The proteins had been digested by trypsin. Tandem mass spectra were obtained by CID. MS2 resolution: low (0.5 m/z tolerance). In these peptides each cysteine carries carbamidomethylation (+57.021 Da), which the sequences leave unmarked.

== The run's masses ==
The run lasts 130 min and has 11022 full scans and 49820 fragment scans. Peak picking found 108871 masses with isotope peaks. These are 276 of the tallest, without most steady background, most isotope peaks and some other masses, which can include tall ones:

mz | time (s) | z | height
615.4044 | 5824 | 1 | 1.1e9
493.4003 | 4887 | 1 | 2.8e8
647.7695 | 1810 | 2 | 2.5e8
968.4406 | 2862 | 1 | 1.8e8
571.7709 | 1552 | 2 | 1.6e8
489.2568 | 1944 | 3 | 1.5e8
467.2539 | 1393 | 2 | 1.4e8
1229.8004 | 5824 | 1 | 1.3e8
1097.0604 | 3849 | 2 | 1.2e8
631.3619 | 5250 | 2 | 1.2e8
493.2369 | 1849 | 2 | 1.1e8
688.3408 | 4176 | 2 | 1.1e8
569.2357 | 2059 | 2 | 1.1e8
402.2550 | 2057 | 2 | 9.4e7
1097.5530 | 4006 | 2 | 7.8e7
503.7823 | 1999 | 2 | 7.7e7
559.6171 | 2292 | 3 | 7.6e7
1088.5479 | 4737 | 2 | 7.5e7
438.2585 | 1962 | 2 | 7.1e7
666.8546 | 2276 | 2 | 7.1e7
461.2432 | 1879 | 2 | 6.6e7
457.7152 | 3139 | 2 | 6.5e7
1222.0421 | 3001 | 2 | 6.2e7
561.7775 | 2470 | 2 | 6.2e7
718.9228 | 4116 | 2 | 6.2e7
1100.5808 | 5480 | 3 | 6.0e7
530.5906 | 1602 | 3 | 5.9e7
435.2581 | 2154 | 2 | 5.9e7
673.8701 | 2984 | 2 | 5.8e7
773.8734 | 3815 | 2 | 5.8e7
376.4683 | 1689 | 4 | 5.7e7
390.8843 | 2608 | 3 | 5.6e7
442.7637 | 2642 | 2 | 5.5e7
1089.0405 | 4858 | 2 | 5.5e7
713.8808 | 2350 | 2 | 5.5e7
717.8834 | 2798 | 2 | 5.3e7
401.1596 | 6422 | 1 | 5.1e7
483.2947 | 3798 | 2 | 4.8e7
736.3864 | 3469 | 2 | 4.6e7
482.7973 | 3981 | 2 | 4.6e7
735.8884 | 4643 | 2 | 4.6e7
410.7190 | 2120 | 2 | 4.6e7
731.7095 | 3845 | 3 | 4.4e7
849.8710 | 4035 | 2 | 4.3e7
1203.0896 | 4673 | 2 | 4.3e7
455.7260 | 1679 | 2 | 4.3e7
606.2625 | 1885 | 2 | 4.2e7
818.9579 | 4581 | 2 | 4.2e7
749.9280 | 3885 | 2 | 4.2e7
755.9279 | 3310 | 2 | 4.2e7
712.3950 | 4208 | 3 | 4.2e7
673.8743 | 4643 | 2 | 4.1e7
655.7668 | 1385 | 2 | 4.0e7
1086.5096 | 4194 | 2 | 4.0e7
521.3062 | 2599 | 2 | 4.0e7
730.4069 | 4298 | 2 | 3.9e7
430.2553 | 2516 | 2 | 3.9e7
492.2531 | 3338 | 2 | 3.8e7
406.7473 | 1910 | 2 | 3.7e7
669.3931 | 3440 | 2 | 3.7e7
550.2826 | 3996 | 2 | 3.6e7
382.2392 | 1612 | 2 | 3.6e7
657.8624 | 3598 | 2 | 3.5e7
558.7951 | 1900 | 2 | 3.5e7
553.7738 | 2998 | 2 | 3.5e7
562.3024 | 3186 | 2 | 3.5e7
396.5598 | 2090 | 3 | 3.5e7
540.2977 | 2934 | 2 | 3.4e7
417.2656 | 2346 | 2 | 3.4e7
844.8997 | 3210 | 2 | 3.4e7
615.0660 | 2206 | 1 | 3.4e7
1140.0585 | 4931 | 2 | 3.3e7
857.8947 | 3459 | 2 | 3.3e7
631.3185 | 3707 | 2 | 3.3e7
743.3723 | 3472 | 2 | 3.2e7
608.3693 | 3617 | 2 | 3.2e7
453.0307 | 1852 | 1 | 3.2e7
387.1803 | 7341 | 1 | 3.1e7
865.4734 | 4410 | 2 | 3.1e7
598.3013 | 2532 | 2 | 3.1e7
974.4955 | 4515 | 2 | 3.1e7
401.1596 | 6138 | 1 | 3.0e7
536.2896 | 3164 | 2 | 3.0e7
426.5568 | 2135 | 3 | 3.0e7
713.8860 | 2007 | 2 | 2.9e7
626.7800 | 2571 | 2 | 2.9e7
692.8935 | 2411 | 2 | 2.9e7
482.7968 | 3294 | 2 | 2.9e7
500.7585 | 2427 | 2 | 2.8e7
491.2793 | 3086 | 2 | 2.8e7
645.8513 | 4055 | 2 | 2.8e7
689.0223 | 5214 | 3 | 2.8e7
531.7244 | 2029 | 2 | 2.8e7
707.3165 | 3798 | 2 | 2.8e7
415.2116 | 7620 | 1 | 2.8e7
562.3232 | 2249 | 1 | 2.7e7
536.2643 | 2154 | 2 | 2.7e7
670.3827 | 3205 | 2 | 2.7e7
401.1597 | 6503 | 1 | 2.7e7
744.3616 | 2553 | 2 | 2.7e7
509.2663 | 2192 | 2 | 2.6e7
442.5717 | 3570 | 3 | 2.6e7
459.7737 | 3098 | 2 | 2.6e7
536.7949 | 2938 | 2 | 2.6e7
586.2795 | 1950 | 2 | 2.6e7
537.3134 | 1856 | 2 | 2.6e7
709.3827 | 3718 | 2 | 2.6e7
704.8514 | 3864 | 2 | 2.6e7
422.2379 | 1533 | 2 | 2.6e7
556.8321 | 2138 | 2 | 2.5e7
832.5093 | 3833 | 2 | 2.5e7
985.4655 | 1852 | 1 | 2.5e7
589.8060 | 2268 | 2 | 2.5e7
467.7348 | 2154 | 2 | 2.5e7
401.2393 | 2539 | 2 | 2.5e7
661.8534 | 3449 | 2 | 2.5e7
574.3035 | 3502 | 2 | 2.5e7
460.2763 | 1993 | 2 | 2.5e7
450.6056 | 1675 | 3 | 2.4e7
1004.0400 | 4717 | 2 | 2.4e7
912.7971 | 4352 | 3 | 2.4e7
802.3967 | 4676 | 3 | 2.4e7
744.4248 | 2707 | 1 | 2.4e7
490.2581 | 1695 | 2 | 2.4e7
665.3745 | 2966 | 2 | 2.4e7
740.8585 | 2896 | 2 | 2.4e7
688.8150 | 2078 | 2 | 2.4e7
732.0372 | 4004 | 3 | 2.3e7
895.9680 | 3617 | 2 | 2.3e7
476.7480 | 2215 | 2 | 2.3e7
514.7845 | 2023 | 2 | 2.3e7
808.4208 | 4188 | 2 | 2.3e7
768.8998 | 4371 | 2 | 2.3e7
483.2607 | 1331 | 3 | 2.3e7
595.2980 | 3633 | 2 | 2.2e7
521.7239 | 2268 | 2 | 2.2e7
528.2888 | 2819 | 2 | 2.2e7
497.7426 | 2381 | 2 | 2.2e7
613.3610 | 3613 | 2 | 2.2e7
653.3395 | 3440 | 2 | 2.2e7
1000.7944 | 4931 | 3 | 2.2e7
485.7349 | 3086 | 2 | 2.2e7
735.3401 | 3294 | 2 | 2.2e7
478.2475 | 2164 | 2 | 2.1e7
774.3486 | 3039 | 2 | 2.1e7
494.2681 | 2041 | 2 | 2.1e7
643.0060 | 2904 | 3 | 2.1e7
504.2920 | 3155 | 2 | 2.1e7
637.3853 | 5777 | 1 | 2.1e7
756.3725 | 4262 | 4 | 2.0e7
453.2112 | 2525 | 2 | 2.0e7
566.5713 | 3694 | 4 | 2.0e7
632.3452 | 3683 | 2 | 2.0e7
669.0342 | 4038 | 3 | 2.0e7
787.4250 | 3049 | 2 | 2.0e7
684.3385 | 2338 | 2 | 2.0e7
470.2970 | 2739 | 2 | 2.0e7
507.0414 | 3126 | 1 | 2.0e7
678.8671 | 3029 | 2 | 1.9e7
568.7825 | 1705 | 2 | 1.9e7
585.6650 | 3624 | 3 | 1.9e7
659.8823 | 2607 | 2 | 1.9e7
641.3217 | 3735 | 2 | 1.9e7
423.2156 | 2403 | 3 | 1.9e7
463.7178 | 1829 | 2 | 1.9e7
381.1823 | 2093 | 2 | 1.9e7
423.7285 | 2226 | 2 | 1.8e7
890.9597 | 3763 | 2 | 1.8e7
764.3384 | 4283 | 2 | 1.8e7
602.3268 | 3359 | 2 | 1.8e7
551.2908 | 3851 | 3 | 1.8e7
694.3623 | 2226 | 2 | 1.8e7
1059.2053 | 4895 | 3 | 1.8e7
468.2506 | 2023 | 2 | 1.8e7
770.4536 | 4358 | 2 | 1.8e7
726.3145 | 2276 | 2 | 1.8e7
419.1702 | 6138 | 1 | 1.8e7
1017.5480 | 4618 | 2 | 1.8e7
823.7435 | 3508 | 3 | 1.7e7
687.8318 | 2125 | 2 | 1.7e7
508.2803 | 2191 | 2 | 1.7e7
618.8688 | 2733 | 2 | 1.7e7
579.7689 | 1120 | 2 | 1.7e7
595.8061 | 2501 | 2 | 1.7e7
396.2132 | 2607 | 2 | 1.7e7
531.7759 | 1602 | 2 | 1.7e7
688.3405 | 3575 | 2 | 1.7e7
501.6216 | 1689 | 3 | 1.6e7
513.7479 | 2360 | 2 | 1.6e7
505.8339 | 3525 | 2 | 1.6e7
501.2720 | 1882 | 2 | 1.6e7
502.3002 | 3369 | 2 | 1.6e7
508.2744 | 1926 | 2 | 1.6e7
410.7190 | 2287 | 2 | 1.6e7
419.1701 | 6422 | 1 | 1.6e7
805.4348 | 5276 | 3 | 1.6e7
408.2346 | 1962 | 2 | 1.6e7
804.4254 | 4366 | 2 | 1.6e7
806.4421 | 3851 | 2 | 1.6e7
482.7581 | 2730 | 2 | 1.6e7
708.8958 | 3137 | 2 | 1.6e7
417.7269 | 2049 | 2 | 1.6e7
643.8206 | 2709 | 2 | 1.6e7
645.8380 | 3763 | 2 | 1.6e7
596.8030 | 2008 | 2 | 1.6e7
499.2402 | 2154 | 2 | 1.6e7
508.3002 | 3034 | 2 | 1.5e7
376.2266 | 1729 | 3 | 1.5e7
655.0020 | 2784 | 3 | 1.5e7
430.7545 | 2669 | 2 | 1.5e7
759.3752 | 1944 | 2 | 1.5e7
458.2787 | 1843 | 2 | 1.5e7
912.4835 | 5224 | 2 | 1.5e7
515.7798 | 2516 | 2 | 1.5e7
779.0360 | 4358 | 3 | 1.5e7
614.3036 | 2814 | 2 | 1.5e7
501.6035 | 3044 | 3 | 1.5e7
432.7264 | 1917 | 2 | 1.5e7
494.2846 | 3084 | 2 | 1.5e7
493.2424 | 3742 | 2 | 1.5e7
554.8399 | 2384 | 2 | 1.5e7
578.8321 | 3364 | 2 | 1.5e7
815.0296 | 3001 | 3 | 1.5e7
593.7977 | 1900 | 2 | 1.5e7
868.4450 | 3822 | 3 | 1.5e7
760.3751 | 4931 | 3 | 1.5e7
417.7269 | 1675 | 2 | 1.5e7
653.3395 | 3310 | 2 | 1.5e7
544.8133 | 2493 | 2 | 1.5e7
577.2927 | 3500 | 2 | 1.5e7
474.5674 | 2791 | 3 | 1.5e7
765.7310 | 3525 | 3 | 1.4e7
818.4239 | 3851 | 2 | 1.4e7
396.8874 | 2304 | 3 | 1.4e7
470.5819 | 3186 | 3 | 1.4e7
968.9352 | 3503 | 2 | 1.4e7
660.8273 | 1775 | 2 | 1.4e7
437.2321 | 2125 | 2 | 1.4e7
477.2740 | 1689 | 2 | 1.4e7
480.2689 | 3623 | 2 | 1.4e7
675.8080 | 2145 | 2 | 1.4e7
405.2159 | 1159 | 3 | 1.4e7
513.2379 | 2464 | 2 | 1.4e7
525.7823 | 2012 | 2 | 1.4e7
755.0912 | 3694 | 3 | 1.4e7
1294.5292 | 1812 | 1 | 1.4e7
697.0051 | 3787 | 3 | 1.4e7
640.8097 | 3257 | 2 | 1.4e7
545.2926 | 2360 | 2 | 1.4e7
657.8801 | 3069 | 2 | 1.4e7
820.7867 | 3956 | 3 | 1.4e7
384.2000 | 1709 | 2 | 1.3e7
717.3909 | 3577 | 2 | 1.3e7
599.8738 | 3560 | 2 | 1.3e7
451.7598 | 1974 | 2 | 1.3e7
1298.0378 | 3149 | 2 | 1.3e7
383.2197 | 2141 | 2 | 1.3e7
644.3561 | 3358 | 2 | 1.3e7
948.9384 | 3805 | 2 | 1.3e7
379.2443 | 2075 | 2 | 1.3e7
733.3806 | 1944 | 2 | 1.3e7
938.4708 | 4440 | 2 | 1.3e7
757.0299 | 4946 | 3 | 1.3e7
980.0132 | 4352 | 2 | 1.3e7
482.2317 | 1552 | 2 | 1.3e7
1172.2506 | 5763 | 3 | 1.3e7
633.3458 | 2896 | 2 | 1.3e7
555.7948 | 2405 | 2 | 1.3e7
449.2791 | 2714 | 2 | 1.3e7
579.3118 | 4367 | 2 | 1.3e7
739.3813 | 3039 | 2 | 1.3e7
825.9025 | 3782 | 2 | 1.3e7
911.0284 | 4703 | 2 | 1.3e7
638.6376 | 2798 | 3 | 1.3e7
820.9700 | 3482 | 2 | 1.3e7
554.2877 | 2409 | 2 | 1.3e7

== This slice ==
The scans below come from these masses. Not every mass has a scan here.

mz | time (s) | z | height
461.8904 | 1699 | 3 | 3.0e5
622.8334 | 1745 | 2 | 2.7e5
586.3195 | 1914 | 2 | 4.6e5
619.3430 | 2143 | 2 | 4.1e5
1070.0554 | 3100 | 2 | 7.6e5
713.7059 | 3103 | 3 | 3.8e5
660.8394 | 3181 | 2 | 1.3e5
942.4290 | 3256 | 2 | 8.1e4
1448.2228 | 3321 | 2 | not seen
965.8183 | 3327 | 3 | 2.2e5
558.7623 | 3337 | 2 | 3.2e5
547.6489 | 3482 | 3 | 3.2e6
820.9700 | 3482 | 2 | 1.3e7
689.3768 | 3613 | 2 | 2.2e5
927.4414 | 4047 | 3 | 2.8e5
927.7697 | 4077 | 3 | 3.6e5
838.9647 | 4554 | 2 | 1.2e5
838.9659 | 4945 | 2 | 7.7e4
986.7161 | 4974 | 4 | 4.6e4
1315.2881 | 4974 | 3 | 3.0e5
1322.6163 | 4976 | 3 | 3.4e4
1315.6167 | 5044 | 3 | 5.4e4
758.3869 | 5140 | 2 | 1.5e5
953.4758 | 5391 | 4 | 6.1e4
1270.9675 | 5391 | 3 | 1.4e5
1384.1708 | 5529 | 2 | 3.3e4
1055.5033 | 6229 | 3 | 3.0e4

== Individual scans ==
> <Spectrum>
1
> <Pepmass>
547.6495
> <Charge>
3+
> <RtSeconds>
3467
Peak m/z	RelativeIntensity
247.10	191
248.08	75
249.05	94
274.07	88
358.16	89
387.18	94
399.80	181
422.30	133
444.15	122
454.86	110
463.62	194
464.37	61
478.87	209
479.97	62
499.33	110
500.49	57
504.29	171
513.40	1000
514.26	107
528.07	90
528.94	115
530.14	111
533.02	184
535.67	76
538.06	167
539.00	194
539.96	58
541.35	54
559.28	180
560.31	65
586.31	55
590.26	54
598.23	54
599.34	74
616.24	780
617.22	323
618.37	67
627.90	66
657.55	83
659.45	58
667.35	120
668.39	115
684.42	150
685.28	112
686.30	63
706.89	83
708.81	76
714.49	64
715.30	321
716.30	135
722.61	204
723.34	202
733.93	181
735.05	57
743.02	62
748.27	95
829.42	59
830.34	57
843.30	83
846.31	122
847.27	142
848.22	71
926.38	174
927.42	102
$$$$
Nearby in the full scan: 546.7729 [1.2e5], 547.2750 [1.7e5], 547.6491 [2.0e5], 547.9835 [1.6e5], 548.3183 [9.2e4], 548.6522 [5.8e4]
Peaks accounted for: 274.07 (y(2)+ +VR); 387.18 (y(3)+ +I); 444.15 (y(4)+ +G); 559.28 (y(5)+ +D); 616.24 (y(6)+ +G); 715.30 (y(7)+ +V); 358.16 (y(7)++); 843.30 (y(8)+ +Q); 422.30 (y(8)++); 478.87 (y(9)++ +L); 586.31 (b(6)+); 399.80 (b(8)++ +VL); 926.38 (b(9)+ +Q); 463.62 (b(9)++); 513.40 (b(10)++ +V); 627.90 (b(13)++ +GDG); 684.42 (b(14)++ +I); 733.93 (b(15)++ +V); 667.35 (b(7)-H2O+); 454.86 (b(9)-H2O++); 590.26 (b(12)-H2O++); 560.31 (y(5)+ isotope); 617.22 (y(6)+ isotope); 716.30 (y(7)+ isotope); 927.42 (b(9)+ isotope)
Candidates:
  IVNTGTVLQVGDGIVR, 99%

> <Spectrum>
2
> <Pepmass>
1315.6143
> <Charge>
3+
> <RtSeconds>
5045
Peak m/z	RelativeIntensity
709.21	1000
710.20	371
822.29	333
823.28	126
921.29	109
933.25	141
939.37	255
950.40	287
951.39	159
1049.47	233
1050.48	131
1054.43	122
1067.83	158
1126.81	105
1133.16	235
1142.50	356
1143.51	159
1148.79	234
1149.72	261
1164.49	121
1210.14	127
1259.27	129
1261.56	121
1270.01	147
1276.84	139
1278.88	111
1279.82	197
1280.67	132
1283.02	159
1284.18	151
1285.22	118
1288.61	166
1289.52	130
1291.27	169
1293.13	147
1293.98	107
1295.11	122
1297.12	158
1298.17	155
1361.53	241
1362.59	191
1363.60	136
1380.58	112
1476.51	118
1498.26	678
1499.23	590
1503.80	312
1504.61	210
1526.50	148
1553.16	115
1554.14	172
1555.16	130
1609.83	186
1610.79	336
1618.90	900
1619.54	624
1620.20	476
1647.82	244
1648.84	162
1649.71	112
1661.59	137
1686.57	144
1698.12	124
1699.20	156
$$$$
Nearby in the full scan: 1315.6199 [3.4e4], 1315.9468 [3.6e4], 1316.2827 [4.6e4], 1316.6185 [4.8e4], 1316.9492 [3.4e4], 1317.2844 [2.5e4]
Peaks accounted for: 709.21 (y(6)+); 822.29 (y(7)+ +L); 950.40 (y(8)+ +Q); 1049.47 (y(9)+ +V); 1361.53 (y(12)+ +PTN); 1661.59 (y(15)+ +ADN); 1210.14 (y(22)++); 1503.80 (y(27)++); 939.37 (b(9)+); 1054.43 (b(10)+ +N[Deamidated]); 1526.50 (b(14)+); 1142.50 (b(21)++); 1498.26 (b(28)++); 1618.90 (b(30)++ +QL); 921.29 (b(9)-H2O+); 1609.83 (b(30)-H2O++); 1553.16 (y(28)++ or b(29)-H2O++); 710.20 (y(6)+ isotope); 951.39 (y(8)+ isotope); 1050.48 (y(9)+ isotope); 1362.59 (y(12)+ isotope)
Candidates:
  MGGTTQYTVN[Deamidated]NQMVNATLMNIADNPTNVQLPGMYNK, 50%
  MGGTTQYTVNN[Deamidated]QMVNATLMNIADNPTNVQLPGMYNK, 20%
  MGGTTQYTVNNQ[Deamidated]MVNATLMNIADNPTNVQLPGMYNK, 5%
  another sequence or form, 25%
Same sequence; the site is what is uncertain.

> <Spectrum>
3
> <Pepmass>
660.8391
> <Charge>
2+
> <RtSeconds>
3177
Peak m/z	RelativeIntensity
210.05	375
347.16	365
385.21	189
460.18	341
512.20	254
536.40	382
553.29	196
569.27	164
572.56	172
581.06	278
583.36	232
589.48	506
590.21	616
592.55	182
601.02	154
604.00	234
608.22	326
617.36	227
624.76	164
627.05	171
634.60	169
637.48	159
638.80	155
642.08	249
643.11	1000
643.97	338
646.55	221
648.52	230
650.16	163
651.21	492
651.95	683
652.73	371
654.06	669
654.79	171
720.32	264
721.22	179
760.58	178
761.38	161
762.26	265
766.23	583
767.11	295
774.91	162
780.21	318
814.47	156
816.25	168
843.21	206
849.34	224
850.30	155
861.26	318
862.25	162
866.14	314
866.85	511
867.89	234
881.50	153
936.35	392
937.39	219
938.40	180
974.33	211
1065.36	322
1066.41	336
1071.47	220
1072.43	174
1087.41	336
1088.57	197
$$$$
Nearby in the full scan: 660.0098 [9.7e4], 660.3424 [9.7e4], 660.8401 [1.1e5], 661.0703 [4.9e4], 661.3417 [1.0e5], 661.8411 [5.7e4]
Peaks accounted for: 347.16 (y(3)+ +LSK); 460.18 (y(4)+ +I); 720.32 (y(6)+ +ME); 849.34 (y(7)+ +E); 936.35 (y(8)+ +S); 1065.36 (y(9)+ +E); 590.21 (y(10)++ +I); 385.21 (b(4)+); 861.26 (b(8)+); 974.33 (b(9)+ +I); 1087.41 (b(10)+ +L); 843.21 (b(8)-H2O+); 651.95 (parent-H2O++); 850.30 (y(7)+ isotope); 862.25 (b(8)+ isotope); 937.39 (y(8)+ isotope); 1088.57 (b(10)+ isotope)
Candidates:
  AAIESEMEILSK, 99%

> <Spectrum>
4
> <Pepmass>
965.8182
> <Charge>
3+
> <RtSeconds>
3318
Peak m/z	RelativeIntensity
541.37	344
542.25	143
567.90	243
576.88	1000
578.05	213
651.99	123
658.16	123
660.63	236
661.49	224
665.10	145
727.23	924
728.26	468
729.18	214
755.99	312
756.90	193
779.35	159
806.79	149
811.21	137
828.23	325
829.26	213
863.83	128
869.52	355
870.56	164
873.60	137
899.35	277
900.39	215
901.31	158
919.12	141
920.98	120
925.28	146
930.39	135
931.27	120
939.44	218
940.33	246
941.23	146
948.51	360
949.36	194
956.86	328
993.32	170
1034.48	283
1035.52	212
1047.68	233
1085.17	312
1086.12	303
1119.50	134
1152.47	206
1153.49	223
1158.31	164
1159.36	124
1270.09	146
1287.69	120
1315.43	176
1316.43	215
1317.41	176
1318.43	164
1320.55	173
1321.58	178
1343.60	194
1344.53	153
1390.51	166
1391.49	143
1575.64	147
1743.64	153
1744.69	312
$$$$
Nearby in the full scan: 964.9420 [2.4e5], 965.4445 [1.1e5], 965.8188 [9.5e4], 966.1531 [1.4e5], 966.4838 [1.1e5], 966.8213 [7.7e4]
Peaks accounted for: 727.23 (y(7)+); 828.23 (y(8)+ +T); 899.35 (y(9)+ +A); 1152.47 (y(12)+ +PGV); 576.88 (y(12)++); 1320.55 (y(14)+ +PA); 869.52 (y(18)++); 919.12 (y(19)++ +V); 1047.68 (y(22)++ +GVT); 1119.50 (y(24)++ +GS); 1270.09 (y(27)++ +TAE); 658.16 (b(7)+); 1158.31 (b(13)+); 1287.69 (b(14)+ +E); 1575.64 (b(17)+ +GCA); 1743.64 (b(19)+ +PA); 920.98 (b(20)++ +P); 1034.48 (b(23)++ +GVA); 1085.17 (b(24)++ +T); 811.21 (y(8)-NH3+); 779.35 (b(17)-H2O++); 930.39 (a(11)+); 940.33 (b(11)-H2O+ or b(21)-H2O++); 728.26 (y(7)+ isotope); 829.26 (y(8)+ isotope); 1159.36 (b(13)+ isotope); 1321.58 (y(14)+ isotope)
Candidates:
  ISGVTAEGSGVTVEGCAPAPGVATPPLADSK, 90%

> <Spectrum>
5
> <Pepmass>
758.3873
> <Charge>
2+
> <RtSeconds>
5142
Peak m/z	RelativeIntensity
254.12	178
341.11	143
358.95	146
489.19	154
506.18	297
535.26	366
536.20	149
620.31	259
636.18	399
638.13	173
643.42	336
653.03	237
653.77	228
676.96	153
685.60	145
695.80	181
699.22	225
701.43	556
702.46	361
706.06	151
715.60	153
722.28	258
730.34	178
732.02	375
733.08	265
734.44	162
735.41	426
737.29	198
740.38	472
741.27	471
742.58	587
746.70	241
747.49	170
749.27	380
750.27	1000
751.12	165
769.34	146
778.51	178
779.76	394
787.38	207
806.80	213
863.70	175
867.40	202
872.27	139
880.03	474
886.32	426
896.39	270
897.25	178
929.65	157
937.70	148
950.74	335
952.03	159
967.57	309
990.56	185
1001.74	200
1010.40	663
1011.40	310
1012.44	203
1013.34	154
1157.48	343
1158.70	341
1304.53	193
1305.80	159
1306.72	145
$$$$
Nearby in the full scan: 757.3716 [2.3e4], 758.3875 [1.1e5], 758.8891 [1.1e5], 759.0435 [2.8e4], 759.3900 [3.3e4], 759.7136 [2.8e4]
Peaks accounted for: 535.26 (y(5)+); 636.18 (y(6)+ +T); 896.39 (y(8)+ +FI); 1010.40 (y(9)+ +N); 1157.48 (y(10)+ +F); 1304.53 (y(11)+ +F); 653.03 (y(11)++); 701.43 (y(12)++ +P); 358.95 (b(3)+ +NPF); 506.18 (b(4)+ +F); 620.31 (b(5)+ +N); 341.11 (b(3)-H2O+); 489.19 (b(4)-NH3+); 536.20 (y(5)+ isotope); 897.25 (y(8)+ isotope); 1011.40 (y(9)+ isotope)
Candidates:
  NPFFNFITGSLMK, 99%

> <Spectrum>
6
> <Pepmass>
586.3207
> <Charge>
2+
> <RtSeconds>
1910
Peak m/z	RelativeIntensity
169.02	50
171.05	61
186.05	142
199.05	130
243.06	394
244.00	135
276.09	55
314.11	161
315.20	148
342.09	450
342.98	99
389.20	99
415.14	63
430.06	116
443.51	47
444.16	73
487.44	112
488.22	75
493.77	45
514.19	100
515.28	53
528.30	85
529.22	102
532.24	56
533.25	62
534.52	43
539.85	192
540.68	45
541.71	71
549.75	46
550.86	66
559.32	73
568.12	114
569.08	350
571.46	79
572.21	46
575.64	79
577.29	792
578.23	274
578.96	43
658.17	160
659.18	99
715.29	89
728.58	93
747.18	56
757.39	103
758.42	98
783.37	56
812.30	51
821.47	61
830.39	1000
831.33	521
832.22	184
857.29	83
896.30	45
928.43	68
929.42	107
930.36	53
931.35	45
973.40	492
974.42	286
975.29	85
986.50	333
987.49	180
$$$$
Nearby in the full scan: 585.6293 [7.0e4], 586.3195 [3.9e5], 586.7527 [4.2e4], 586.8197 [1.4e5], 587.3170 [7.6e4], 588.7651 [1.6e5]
Peaks accounted for: 276.09 (y(2)+ +EK); 389.20 (y(3)+ +I); 488.22 (y(4)+ +V); 715.29 (y(7)+ +GAV); 830.39 (y(8)+ +N[Deamidated]); 929.42 (y(9)+ +V); 986.50 (y(10)+ +G); 493.77 (y(10)++); 529.22 (y(11)++ +A); 186.05 (b(2)+ +NA); 243.06 (b(3)+ +G); 342.09 (b(4)+ +V); 514.19 (b(6)+ +N[Deamidated]G); 783.37 (b(9)+ +AVV); 896.30 (b(10)+ +I); 812.30 (y(8)-H2O+); 169.02 (b(2)-NH3+); 568.12 (b(7)-NH3+); 314.11 (a(4)+); 577.29 (parent-H2O++); 831.33 (y(8)+ isotope); 930.36 (y(9)+ isotope); 987.49 (y(10)+ isotope)
Candidates:
  NAGVN[Deamidated]GAVVIEK, 98%

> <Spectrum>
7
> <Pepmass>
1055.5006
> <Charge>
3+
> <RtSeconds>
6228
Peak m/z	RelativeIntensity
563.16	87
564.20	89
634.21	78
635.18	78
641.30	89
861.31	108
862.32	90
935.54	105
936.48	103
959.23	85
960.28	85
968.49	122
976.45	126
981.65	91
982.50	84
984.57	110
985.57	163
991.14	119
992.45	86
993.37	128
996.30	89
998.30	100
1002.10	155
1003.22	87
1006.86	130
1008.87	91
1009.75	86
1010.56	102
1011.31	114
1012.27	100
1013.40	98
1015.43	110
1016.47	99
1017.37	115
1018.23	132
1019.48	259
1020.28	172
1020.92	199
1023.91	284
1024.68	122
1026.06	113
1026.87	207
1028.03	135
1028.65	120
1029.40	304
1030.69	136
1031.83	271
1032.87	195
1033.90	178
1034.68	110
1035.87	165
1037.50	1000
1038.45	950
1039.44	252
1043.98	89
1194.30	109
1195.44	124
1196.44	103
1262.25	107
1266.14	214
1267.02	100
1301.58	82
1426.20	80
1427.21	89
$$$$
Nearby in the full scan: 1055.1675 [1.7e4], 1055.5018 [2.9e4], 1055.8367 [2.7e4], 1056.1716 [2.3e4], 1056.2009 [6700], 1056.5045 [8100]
Peaks accounted for: 563.16 (y(5)+); 634.21 (y(6)+ +A); 861.31 (y(8)+ +NL); 992.45 (y(18)++); 1426.20 (y(26)++); 641.30 (b(6)+); 1266.14 (b(23)++); 1301.58 (b(24)++ +A)
Candidates:
  SLLPMVNPDDVVFGGWDISNM[Oxidation]NLADAMAR, 85%
  another sequence or form, 15%

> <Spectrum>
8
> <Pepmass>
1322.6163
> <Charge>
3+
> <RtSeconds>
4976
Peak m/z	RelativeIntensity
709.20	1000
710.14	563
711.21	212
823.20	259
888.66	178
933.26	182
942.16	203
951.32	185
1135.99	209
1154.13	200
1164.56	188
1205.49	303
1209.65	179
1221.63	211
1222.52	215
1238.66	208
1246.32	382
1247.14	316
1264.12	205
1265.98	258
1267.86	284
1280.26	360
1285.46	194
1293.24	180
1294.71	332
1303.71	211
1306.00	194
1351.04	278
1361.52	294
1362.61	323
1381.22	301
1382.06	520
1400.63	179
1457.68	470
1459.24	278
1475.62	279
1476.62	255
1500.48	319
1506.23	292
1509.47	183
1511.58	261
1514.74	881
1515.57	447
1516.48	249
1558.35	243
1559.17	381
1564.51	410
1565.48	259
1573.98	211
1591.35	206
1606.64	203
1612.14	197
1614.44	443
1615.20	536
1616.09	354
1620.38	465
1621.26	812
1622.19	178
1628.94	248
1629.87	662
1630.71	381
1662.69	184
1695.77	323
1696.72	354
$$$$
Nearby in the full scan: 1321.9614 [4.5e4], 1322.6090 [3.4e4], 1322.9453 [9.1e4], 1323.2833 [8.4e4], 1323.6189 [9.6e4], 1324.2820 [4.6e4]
Peaks accounted for: 709.20 (y(6)+); 1361.52 (y(12)+); 1475.62 (y(13)+ +N); 1400.63 (y(25)++); 1457.68 (y(26)++ +N); 1614.44 (y(29)++ +TVN); 1695.77 (y(30)++ +Y); 1246.32 (b(23)++); 1459.24 (b(27)++); 1620.38 (b(30)-H2O++); 710.14 (y(6)+ isotope); 1476.62 (y(13)+ isotope)
Candidates:
  MGGTTQYTVNNQMVNATLMNIADNPTNVQLPGMYNK with a sodium ion in place of a proton (+21.982 Da) (unlocalised), 40%
  another sequence or form, 60%

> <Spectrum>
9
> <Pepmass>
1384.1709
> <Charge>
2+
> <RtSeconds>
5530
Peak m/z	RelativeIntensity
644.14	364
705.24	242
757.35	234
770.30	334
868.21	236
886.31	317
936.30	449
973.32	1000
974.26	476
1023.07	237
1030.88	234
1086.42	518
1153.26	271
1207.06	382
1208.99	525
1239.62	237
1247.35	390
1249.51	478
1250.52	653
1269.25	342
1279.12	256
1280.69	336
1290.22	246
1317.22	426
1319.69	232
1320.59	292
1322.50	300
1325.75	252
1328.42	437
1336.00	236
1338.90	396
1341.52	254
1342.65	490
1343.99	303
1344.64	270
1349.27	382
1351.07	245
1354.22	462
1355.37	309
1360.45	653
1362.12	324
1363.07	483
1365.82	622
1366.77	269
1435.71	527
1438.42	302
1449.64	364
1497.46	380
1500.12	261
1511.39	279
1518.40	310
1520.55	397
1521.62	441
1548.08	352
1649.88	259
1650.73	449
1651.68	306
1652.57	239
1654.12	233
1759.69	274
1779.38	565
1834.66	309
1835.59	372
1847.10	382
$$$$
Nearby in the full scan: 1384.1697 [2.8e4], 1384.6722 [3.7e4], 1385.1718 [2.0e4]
Peaks accounted for: 644.14 (y(6)+); 757.35 (y(7)+ +L); 886.31 (y(8)+ +E); 973.32 (y(9)+ +S); 1086.42 (y(10)+ +L); 1249.51 (y(11)+ +Y); 1449.64 (y(13)+ +AE); 1520.55 (y(14)+ +A); 1834.66 (y(17)+ +GQE); 1279.12 (y(23)++); 770.30 (b(7)+); 1247.35 (b(11)+); 1518.40 (b(14)+ +AAE); 1759.69 (y(16)-H2O+); 974.26 (y(9)+ isotope); 1521.62 (y(14)+ isotope); 1835.59 (y(17)+ isotope)
Candidates:
  IPSLDEDYGQEAAEYLSELTLGTPR, 98%

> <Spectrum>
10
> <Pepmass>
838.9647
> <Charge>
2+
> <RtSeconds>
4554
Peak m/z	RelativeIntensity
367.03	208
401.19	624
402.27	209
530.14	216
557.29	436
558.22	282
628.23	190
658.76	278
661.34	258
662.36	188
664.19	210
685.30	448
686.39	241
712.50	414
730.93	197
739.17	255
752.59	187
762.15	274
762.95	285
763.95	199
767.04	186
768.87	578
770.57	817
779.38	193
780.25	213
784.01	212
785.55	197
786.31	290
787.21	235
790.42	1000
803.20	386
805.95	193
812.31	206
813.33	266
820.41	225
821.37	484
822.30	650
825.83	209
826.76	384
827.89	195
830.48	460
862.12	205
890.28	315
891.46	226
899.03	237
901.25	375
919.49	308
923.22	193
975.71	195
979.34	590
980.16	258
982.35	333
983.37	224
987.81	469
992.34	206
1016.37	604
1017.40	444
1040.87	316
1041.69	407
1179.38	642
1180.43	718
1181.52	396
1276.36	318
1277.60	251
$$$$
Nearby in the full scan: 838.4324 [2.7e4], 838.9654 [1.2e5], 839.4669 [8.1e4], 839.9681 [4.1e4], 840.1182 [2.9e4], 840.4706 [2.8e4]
Peaks accounted for: 401.19 (y(3)+ +LIR); 557.29 (y(5)+ +GV); 628.23 (y(6)+ +A); 685.30 (y(7)+ +G); 786.31 (y(8)+ +T); 901.25 (y(9)+ +D); 1016.37 (y(10)+ +D); 1179.38 (y(11)+ +Y); 661.34 (b(6)+); 992.34 (b(9)+ +DDT); 1276.36 (b(13)+); 367.03 (b(4)-H2O+); 402.27 (y(3)+ isotope); 686.39 (y(7)+ isotope); 1017.40 (y(10)+ isotope)
Candidates:
  ISLALYDDTGAGVLIR, 99%

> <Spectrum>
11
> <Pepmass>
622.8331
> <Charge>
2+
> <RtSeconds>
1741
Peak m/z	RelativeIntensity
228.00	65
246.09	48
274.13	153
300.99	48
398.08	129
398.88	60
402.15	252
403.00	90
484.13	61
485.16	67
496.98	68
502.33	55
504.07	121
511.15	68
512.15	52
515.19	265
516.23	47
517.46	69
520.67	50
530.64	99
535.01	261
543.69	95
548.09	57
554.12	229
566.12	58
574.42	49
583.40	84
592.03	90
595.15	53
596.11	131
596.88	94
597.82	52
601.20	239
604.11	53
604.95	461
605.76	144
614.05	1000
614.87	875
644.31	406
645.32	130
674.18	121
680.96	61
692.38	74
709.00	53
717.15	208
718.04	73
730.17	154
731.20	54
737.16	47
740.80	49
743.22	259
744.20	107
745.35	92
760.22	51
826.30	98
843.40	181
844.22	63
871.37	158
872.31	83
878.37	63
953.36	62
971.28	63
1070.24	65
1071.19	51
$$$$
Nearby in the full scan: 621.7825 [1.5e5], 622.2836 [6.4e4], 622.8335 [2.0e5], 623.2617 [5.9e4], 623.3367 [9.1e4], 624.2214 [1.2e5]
Peaks accounted for: 274.13 (y(2)+ +VR); 402.15 (y(3)+ +Q); 515.19 (y(4)+ +I); 644.31 (y(5)+ +E); 743.22 (y(6)+ +V); 871.37 (y(7)+ +Q); 543.69 (y(9)++ +SQ); 246.09 (b(3)+ +GTS); 601.20 (b(6)+ +QQV); 730.17 (b(7)+ +E); 843.40 (b(8)+ +I); 971.28 (b(9)+ +Q); 228.00 (b(3)-H2O+); 484.13 (b(5)-H2O+); 485.16 (b(5)-NH3+); 826.30 (b(8)-NH3+); 953.36 (b(9)-H2O+); 614.05 (parent-H2O++); 403.00 (y(3)+ isotope); 516.23 (y(4)+ isotope); 645.32 (y(5)+ isotope); 731.20 (b(7)+ isotope); 744.20 (y(6)+ isotope); 844.22 (b(8)+ isotope); 872.31 (y(7)+ isotope)
Candidates:
  GTSQQVEIQVR, 99%

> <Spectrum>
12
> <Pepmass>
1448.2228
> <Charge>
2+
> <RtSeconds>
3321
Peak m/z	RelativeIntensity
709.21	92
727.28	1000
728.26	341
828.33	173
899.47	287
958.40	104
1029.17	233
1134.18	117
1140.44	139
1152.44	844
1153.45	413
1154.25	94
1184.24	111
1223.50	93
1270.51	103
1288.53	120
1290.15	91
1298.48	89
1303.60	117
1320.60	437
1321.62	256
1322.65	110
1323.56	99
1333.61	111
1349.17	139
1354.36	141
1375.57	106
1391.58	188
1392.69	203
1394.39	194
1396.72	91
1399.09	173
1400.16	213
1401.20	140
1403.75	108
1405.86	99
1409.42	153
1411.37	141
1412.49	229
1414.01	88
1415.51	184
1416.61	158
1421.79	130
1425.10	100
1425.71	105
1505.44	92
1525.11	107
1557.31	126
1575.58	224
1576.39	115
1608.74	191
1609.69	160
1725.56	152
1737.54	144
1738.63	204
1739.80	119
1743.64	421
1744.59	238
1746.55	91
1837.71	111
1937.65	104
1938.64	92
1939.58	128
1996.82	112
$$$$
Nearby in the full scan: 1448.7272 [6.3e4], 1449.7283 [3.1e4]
Same neutral mass as scan 4, at another charge and at about the same time. The peaks in common include that scan's b(17)+, b(19)+, y(7)+, y(8)+, y(9)+, y(12)+ and y(14)+.
Peaks accounted for: 727.28 (y(7)+); 828.33 (y(8)+ +T); 899.47 (y(9)+ +A); 1152.44 (y(12)+ +PGV); 1223.50 (y(13)+ +A); 1320.60 (y(14)+ +P); 1608.74 (y(17)+ +GCA); 1184.24 (y(25)++); 958.40 (b(11)+); 1575.58 (b(17)+); 1743.64 (b(19)+ +PA); 1996.82 (b(22)+ +PGV); 1303.60 (y(14)-NH3+); 1140.44 (b(13)-H2O+); 1270.51 (b(14)-NH3+ or y(27)++); 1391.58 (y(15)+ or y(30)++); 728.26 (y(7)+ isotope); 1153.45 (y(12)+ isotope); 1321.62 (y(14)+ isotope); 1576.39 (b(17)+ isotope); 1609.69 (y(17)+ isotope); 1744.59 (b(19)+ isotope)
Candidates:
  ISGVTAEGSGVTVEGCAPAPGVATPPLADSK, 90%

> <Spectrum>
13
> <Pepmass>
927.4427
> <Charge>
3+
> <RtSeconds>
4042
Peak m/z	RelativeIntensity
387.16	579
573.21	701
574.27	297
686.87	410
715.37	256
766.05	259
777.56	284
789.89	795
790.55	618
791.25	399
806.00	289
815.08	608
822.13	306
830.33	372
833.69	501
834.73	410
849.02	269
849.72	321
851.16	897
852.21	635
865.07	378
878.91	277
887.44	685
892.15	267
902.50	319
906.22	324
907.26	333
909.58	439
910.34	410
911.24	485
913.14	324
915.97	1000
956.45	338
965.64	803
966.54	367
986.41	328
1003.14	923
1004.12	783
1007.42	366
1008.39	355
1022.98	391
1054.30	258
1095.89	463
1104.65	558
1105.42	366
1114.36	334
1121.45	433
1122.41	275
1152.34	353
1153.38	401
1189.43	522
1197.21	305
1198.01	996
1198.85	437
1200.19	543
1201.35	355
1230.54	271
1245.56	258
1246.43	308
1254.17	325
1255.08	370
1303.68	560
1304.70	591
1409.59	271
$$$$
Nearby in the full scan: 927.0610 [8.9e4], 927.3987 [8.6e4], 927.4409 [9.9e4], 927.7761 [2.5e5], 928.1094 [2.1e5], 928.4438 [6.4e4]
Peaks accounted for: 387.16 (y(3)+ +IVR); 573.21 (y(4)+ +W); 1007.42 (y(8)+); 1121.45 (y(9)+ +N); 815.08 (y(14)++); 911.24 (b(9)+); 1152.34 (b(12)+ +AAV); 686.87 (b(14)++ +GY); 715.37 (b(15)++ +G); 766.05 (b(16)++ +T); 830.33 (b(17)++ +E); 887.44 (b(18)++ +N); 915.97 (b(19)++ +G); 965.64 (b(20)++ +V); 1022.98 (b(21)++ +D); 1104.65 (b(22)++ +Y); 1198.01 (b(23)++ +W); 1254.17 (b(24)++ +I); 1303.68 (b(25)++ +V); 806.00 (y(14)-H2O++); 849.02 (y(24)-H2O+++); 777.56 (y(13)-H2O++ or y(13)-NH3++); 1245.56 (b(24)-NH3++ or b(24)-H2O++); 574.27 (y(4)+ isotope); 1122.41 (y(9)+ isotope)
Candidates:
  CGTALDHGVAAVGYGTENGVDYWIVR, 99%

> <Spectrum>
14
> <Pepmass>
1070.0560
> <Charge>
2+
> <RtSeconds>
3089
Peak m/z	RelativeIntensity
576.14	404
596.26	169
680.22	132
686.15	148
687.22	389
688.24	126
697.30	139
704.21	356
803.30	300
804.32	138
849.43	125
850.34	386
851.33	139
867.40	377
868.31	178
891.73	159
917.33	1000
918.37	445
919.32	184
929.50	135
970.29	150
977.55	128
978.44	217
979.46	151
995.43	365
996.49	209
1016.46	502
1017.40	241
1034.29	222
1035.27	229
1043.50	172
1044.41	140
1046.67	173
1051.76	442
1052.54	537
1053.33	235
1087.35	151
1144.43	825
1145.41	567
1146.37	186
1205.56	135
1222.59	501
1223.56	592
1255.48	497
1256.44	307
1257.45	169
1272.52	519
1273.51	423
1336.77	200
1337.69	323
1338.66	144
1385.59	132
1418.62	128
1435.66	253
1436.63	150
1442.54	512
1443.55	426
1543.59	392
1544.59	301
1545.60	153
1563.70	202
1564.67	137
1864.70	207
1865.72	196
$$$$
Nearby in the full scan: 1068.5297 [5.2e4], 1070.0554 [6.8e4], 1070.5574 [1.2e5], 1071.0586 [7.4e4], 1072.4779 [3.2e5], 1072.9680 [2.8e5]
Peaks accounted for: 576.14 (y(5)+); 704.21 (y(6)+ +Q); 803.30 (y(7)+ +V); 917.33 (y(8)+ +N); 1016.46 (y(9)+ +V); 1087.35 (y(10)+ +A); 1144.43 (y(11)+ +G); 1272.52 (y(12)+ +Q); 1385.59 (y(13)+ +I); 1442.54 (y(14)+ +G); 1543.59 (y(15)+ +T); 929.50 (y(18)++ +SNL); 596.26 (b(6)+); 697.30 (b(7)+ +T); 867.40 (b(9)+ +GI); 995.43 (b(10)+ +Q); 1052.54 (b(11)+ +G); 1222.59 (b(13)+ +AV); 1336.77 (b(14)+ +N); 1435.66 (b(15)+ +V); 1563.70 (b(16)+ +Q); 1864.70 (b(19)+ +GED); 686.15 (y(6)-H2O+); 687.22 (y(6)-NH3+); 680.22 (b(7)-NH3+); 849.43 (b(9)-H2O+); 850.34 (b(9)-NH3+); 978.44 (b(10)-NH3+); 1205.56 (b(13)-NH3+); 1418.62 (b(15)-NH3+); 688.24 (y(6)-NH3+ isotope); 804.32 (y(7)+ isotope); 851.33 (b(9)-NH3+ isotope); 868.31 (b(9)+ isotope); 918.37 (y(8)+ isotope); 979.46 (b(10)-NH3+ isotope); 996.49 (b(10)+ isotope); 1017.40 (y(9)+ isotope); 1145.41 (y(11)+ isotope); 1273.51 (y(12)+ isotope); 1436.63 (b(15)+ isotope); 1443.55 (y(14)+ isotope); 1544.59 (y(15)+ isotope); 1564.67 (b(16)+ isotope); 1865.72 (b(19)+ isotope)
Candidates:
  APISNLTGIQGAVNVQGEDQK, 99%

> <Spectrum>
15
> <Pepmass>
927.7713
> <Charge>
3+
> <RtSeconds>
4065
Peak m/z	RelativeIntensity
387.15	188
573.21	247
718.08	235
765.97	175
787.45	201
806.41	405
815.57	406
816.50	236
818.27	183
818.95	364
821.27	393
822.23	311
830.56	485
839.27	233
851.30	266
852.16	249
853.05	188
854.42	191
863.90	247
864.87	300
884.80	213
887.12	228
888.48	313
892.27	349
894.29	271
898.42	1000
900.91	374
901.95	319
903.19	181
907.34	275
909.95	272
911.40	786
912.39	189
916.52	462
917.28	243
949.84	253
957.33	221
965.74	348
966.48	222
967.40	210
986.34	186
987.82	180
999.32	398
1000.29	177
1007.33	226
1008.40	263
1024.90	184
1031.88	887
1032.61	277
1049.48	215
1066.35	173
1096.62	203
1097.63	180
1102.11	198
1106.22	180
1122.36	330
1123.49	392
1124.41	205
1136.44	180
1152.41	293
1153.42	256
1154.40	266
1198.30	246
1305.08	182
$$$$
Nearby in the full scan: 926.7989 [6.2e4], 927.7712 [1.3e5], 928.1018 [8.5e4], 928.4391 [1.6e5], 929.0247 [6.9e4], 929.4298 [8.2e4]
Relative to scan 13, the neutral mass is about 0.99 Da heavier. Recurring here: that scan's b(16)++, b(17)++, b(20)++, b(23)++, y(3)+, y(4)+, y(8)+ and y(14)++.
Peaks accounted for: 387.15 (y(3)+ +IVR); 573.21 (y(4)+ +W); 851.30 (y(6)+ +DY); 1007.33 (y(8)+ +GV); 1122.36 (y(9)+ +N[Deamidated]); 815.57 (y(14)++); 864.87 (y(15)++ +V); 900.91 (y(16)++ +A); 911.40 (b(9)+); 1152.41 (b(12)+ +AAV); 765.97 (b(16)++); 830.56 (b(17)++ +E); 916.52 (b(19)++ +N[Deamidated]G); 965.74 (b(20)++ +V); 1198.30 (b(23)++ +DYW); 907.34 (b(19)-H2O++); 912.39 (b(9)+ isotope); 1153.42 (b(12)+ isotope)
Candidates:
  CGTALDHGVAAVGYGTEN[Deamidated]GVDYWIVR, 80%
  another sequence or form, 20%

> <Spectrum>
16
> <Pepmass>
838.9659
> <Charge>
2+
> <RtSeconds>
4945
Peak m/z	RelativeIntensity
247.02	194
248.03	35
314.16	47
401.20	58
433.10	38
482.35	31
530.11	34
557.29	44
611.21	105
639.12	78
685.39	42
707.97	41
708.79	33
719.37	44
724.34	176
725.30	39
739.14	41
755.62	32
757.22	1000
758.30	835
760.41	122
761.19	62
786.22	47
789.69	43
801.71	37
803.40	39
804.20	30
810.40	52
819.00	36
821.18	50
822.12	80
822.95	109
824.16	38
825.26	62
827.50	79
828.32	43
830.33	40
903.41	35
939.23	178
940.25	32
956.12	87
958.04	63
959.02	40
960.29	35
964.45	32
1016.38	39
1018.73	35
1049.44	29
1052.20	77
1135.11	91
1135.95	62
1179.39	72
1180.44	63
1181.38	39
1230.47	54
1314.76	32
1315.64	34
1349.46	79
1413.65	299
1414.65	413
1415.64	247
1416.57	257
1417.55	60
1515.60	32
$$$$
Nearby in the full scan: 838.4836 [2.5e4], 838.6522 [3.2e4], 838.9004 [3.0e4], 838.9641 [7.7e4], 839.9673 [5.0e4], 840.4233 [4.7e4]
Same precursor as scan 10, but 7 min later. Recurring here: scan 10's y(3)+, y(5)+ and y(7)+.
Peaks accounted for: 401.20 (y(3)+ +LIR); 557.29 (y(5)+ +GV); 685.39 (y(7)+ +GA); 739.14 (y(14)++); 314.16 (b(3)+ +ISL); 1049.44 (b(10)+); 482.35 (y(4)-H2O+); 611.21 (y(6)-NH3+); 964.45 (a(9)+)
Candidates:
  ISLALYDDTGAGVLIR, 99%

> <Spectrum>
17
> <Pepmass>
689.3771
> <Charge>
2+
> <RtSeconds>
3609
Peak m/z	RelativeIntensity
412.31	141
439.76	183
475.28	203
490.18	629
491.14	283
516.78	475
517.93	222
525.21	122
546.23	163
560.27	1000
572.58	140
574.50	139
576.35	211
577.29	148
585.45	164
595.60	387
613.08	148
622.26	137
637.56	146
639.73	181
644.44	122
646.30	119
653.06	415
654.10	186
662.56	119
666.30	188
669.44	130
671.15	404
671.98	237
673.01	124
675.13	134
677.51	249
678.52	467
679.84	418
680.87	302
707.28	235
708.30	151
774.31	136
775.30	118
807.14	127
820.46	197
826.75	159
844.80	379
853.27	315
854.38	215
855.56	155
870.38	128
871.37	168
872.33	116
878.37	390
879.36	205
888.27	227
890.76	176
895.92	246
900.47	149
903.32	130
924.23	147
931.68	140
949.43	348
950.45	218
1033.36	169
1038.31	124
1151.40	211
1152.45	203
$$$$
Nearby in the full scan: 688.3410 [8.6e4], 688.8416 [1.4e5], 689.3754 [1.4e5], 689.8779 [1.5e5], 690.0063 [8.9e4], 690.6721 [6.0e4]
Peaks accounted for: 490.18 (y(4)+); 653.06 (y(5)+ +Y); 853.27 (y(7)+ +SL); 924.23 (y(8)+ +A); 1038.31 (y(9)+ +N); 1151.40 (y(10)+ +L); 576.35 (y(10)++); 525.21 (b(5)+); 888.27 (b(8)+ +SLY); 707.28 (b(7)-H2O+); 870.38 (b(8)-H2O+); 871.37 (b(8)-NH3+); 491.14 (y(4)+ isotope); 654.10 (y(5)+ isotope); 854.38 (y(7)+ isotope); 872.33 (b(8)-NH3+ isotope)
Candidates:
  LILNASLYPDMK, 99%

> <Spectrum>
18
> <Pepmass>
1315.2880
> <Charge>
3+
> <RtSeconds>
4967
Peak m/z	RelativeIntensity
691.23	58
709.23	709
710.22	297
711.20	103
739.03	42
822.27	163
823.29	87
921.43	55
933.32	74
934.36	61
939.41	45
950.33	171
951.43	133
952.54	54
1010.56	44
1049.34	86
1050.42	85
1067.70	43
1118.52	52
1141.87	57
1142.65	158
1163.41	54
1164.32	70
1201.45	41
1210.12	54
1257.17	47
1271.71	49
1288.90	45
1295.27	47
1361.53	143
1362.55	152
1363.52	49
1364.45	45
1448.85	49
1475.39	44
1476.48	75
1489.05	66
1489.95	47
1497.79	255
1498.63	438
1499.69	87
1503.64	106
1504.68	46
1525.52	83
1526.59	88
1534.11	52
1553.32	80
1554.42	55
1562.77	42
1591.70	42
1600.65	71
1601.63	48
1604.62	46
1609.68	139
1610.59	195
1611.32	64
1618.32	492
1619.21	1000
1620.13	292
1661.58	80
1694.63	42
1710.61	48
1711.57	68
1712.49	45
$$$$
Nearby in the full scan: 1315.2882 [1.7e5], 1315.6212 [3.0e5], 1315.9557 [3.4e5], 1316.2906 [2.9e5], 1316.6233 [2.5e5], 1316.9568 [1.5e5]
Peaks accounted for: 709.23 (y(6)+); 822.27 (y(7)+ +L); 950.33 (y(8)+ +Q); 1049.34 (y(9)+ +V); 1163.41 (y(10)+ +N); 1361.53 (y(12)+ +PT); 1661.58 (y(15)+ +ADN); 1010.56 (y(18)++ +MNI); 1210.12 (y(22)++); 1503.64 (y(27)++); 739.03 (b(7)+); 939.41 (b(9)+ +TV); 1525.52 (b(14)+); 1710.61 (b(16)+ +NA); 1141.87 (b(21)++); 1497.79 (b(28)++); 1618.32 (b(30)++ +QL); 691.23 (y(6)-H2O+); 933.32 (y(8)-NH3+); 1609.68 (b(30)-H2O++ or b(30)-NH3++); 710.22 (y(6)+ isotope); 823.29 (y(7)+ isotope); 951.43 (y(8)+ isotope); 1362.55 (y(12)+ isotope); 1526.59 (b(14)+ isotope)
Candidates:
  MGGTTQYTVNNQMVNATLMNIADNPTNVQLPGMYNK, 90%

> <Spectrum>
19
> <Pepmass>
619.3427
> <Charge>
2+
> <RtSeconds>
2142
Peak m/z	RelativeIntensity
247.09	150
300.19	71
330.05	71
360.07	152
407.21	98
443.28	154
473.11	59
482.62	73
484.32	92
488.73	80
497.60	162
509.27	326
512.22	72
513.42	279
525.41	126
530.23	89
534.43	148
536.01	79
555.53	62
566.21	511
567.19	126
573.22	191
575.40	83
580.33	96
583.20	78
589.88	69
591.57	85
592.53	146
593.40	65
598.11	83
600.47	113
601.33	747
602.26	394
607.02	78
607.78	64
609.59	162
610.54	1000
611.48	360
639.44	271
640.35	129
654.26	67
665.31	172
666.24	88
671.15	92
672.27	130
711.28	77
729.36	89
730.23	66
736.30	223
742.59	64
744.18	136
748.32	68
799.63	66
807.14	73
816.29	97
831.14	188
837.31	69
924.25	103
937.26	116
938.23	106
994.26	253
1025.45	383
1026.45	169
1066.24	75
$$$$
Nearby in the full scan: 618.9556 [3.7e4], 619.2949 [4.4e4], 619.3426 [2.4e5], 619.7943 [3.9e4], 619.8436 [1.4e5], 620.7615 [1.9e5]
Peaks accounted for: 509.27 (y(4)+); 566.21 (y(5)+ +G); 665.31 (y(6)+ +V); 736.30 (y(7)+ +A); 837.31 (y(8)+ +T); 1025.45 (y(10)+ +TS); 513.42 (y(10)++); 573.22 (b(6)+); 672.27 (b(7)+ +V); 729.36 (b(8)+ +G); 816.29 (b(9)+ +S); 654.26 (b(7)-H2O+); 711.28 (b(8)-H2O+); 610.54 (parent-H2O++); 567.19 (y(5)+ isotope); 666.24 (y(6)+ isotope); 1026.45 (y(10)+ isotope)
Candidates:
  LVTSTAVGSFQK, 99%

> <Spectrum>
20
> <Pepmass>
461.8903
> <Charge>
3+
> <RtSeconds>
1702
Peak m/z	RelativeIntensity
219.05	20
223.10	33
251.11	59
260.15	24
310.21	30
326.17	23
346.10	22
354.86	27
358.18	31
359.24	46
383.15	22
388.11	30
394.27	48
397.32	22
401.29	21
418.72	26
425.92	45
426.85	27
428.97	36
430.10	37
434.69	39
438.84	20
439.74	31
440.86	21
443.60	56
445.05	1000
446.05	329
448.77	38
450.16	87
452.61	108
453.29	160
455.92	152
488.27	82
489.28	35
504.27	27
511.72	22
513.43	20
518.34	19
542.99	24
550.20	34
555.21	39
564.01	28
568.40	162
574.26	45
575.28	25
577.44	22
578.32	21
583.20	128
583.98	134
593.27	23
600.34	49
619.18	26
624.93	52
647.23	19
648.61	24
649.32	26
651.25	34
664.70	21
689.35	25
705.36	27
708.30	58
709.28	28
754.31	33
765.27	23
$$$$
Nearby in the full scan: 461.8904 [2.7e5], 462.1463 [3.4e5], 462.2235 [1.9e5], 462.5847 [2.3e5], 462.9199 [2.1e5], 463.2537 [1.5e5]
Peaks accounted for: 260.15 (y(2)+ +IK); 359.24 (y(3)+ +V); 488.27 (y(4)+ +E); 651.25 (y(5)+ +Y); 708.30 (y(6)+ +G); 583.20 (y(10)++); 219.05 (b(2)+ +SM); 455.92 (parent-H2O+++); 489.28 (y(4)+ isotope); 709.28 (y(6)+ isotope)
Candidates:
  SMREDGGYEVIK, 85%
  SMRDEGGYEVIK, 15%
The evidence is split between these peptides.

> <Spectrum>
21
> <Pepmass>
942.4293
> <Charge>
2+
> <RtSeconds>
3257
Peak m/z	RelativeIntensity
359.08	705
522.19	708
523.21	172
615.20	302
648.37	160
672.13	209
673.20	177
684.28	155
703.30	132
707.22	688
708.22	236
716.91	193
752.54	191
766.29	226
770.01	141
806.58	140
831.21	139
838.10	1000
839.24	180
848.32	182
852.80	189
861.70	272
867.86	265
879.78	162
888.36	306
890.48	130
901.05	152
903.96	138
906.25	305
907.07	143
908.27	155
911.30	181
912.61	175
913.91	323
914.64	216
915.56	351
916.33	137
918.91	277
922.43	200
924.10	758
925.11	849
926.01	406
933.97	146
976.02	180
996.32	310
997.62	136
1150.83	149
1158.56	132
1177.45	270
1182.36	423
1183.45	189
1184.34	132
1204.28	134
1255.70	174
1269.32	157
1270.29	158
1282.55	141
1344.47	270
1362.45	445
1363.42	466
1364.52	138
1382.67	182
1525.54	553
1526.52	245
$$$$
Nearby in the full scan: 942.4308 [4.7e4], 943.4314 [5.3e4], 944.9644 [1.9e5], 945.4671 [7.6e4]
Peaks accounted for: 359.08 (y(3)+ +PDK); 522.19 (y(4)+ +Y); 707.22 (y(6)+ +GQ); 838.10 (y(7)+ +M); 996.32 (y(9)+ +SA); 1182.36 (y(11)+ +GE); 1269.32 (y(12)+ +S); 615.20 (b(6)+); 888.36 (b(9)+ +SGE); 1177.45 (b(12)+ +SAM); 1362.45 (b(14)+ +GQ); 1525.54 (b(15)+ +Y); 684.28 (b(7)-H2O+); 1344.47 (b(14)-H2O+); 523.21 (y(4)+ isotope); 708.22 (y(6)+ isotope); 839.24 (y(7)+ isotope); 1183.45 (y(11)+ isotope); 1270.29 (y(12)+ isotope); 1363.42 (b(14)+ isotope); 1526.52 (b(15)+ isotope)
Candidates:
  ADALMLSGESAMGQYPDK, 99%

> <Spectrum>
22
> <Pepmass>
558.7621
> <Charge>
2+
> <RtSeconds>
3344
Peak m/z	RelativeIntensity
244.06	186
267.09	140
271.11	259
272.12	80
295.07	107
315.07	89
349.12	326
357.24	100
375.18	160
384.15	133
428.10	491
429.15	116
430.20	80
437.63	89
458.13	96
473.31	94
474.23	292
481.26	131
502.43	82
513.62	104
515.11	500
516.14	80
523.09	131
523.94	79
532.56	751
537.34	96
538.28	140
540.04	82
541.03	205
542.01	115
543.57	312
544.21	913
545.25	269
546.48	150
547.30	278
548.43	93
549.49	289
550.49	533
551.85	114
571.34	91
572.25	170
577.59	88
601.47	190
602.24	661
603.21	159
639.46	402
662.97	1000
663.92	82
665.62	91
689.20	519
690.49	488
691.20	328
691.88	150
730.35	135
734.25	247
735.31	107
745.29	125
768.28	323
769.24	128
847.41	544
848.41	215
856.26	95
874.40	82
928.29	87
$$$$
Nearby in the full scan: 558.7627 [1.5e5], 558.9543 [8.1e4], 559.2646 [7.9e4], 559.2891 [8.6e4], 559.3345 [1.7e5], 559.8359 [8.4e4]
Peaks accounted for: -
Candidates: no peptide assigned

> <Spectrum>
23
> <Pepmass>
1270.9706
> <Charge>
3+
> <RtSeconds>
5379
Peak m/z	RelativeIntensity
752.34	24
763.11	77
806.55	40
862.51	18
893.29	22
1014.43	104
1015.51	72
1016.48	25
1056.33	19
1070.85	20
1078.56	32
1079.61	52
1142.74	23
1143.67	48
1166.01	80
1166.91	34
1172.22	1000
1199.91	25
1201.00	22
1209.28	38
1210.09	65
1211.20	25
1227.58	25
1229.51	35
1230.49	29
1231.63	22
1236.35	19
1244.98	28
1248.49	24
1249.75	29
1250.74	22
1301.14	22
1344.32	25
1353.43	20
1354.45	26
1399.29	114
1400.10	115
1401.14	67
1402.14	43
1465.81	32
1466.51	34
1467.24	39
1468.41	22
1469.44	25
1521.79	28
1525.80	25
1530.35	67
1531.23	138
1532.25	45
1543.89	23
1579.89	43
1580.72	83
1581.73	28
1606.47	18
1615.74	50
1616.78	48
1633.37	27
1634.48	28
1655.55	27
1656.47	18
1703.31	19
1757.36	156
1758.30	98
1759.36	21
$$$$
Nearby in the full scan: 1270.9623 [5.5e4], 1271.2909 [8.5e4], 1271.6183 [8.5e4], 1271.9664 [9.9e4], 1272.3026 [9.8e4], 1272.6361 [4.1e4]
Peaks accounted for: 1078.56 (y(19)++); 1344.32 (y(24)++); 1465.81 (y(26)++ +EN); 1530.35 (y(27)++ +E); 1579.89 (y(28)++ +V); 1757.36 (y(31)++ +PWA); 752.34 (b(7)+); 1469.44 (b(26)++)
Candidates:
  ANIPWAVEENSTTLEWMVQSPPAFHTFGELPAIK, 90%

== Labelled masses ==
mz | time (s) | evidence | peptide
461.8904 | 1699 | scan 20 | SMREDGGYEVIK
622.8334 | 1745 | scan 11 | GTSQQVEIQVR
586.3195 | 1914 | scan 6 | NAGVN[Deamidated]GAVVIEK
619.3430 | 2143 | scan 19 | LVTSTAVGSFQK
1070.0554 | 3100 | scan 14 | APISNLTGIQGAVNVQGEDQK
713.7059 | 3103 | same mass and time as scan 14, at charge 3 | APISNLTGIQGAVNVQGEDQK
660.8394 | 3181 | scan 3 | AAIESEMEILSK
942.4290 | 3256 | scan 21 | ADALMLSGESAMGQYPDK
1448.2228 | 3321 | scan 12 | ISGVTAEGSGVTVEGCAPAPGVATPPLADSK
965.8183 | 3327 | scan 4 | ISGVTAEGSGVTVEGCAPAPGVATPPLADSK
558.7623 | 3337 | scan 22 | unknown
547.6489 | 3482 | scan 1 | IVNTGTVLQVGDGIVR
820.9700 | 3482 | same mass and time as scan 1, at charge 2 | IVNTGTVLQVGDGIVR
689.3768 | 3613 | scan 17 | LILNASLYPDMK
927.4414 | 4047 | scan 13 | CGTALDHGVAAVGYGTENGVDYWIVR
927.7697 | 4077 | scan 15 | CGTALDHGVAAVGYGTEN[Deamidated]GVDYWIVR (uncertain)
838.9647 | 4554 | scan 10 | ISLALYDDTGAGVLIR
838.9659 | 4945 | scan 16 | ISLALYDDTGAGVLIR
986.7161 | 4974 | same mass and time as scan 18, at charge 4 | MGGTTQYTVNNQMVNATLMNIADNPTNVQLPGMYNK
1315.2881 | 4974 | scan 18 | MGGTTQYTVNNQMVNATLMNIADNPTNVQLPGMYNK
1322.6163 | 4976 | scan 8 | MGGTTQYTVNNQMVNATLMNIADNPTNVQLPGMYNK + a sodium ion in place of a proton (+21.982 Da) (site open) (only a guess)
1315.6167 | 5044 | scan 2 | MGGTTQYTVN[Deamidated]NQMVNATLMNIADNPTNVQLPGMYNK (only a guess)
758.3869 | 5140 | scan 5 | NPFFNFITGSLMK
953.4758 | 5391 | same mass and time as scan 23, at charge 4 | ANIPWAVEENSTTLEWMVQSPPAFHTFGELPAIK
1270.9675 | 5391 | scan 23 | ANIPWAVEENSTTLEWMVQSPPAFHTFGELPAIK
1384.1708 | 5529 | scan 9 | IPSLDEDYGQEAAEYLSELTLGTPR
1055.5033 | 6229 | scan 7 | SLLPMVNPDDVVFGGWDISNM[Oxidation]NLADAMAR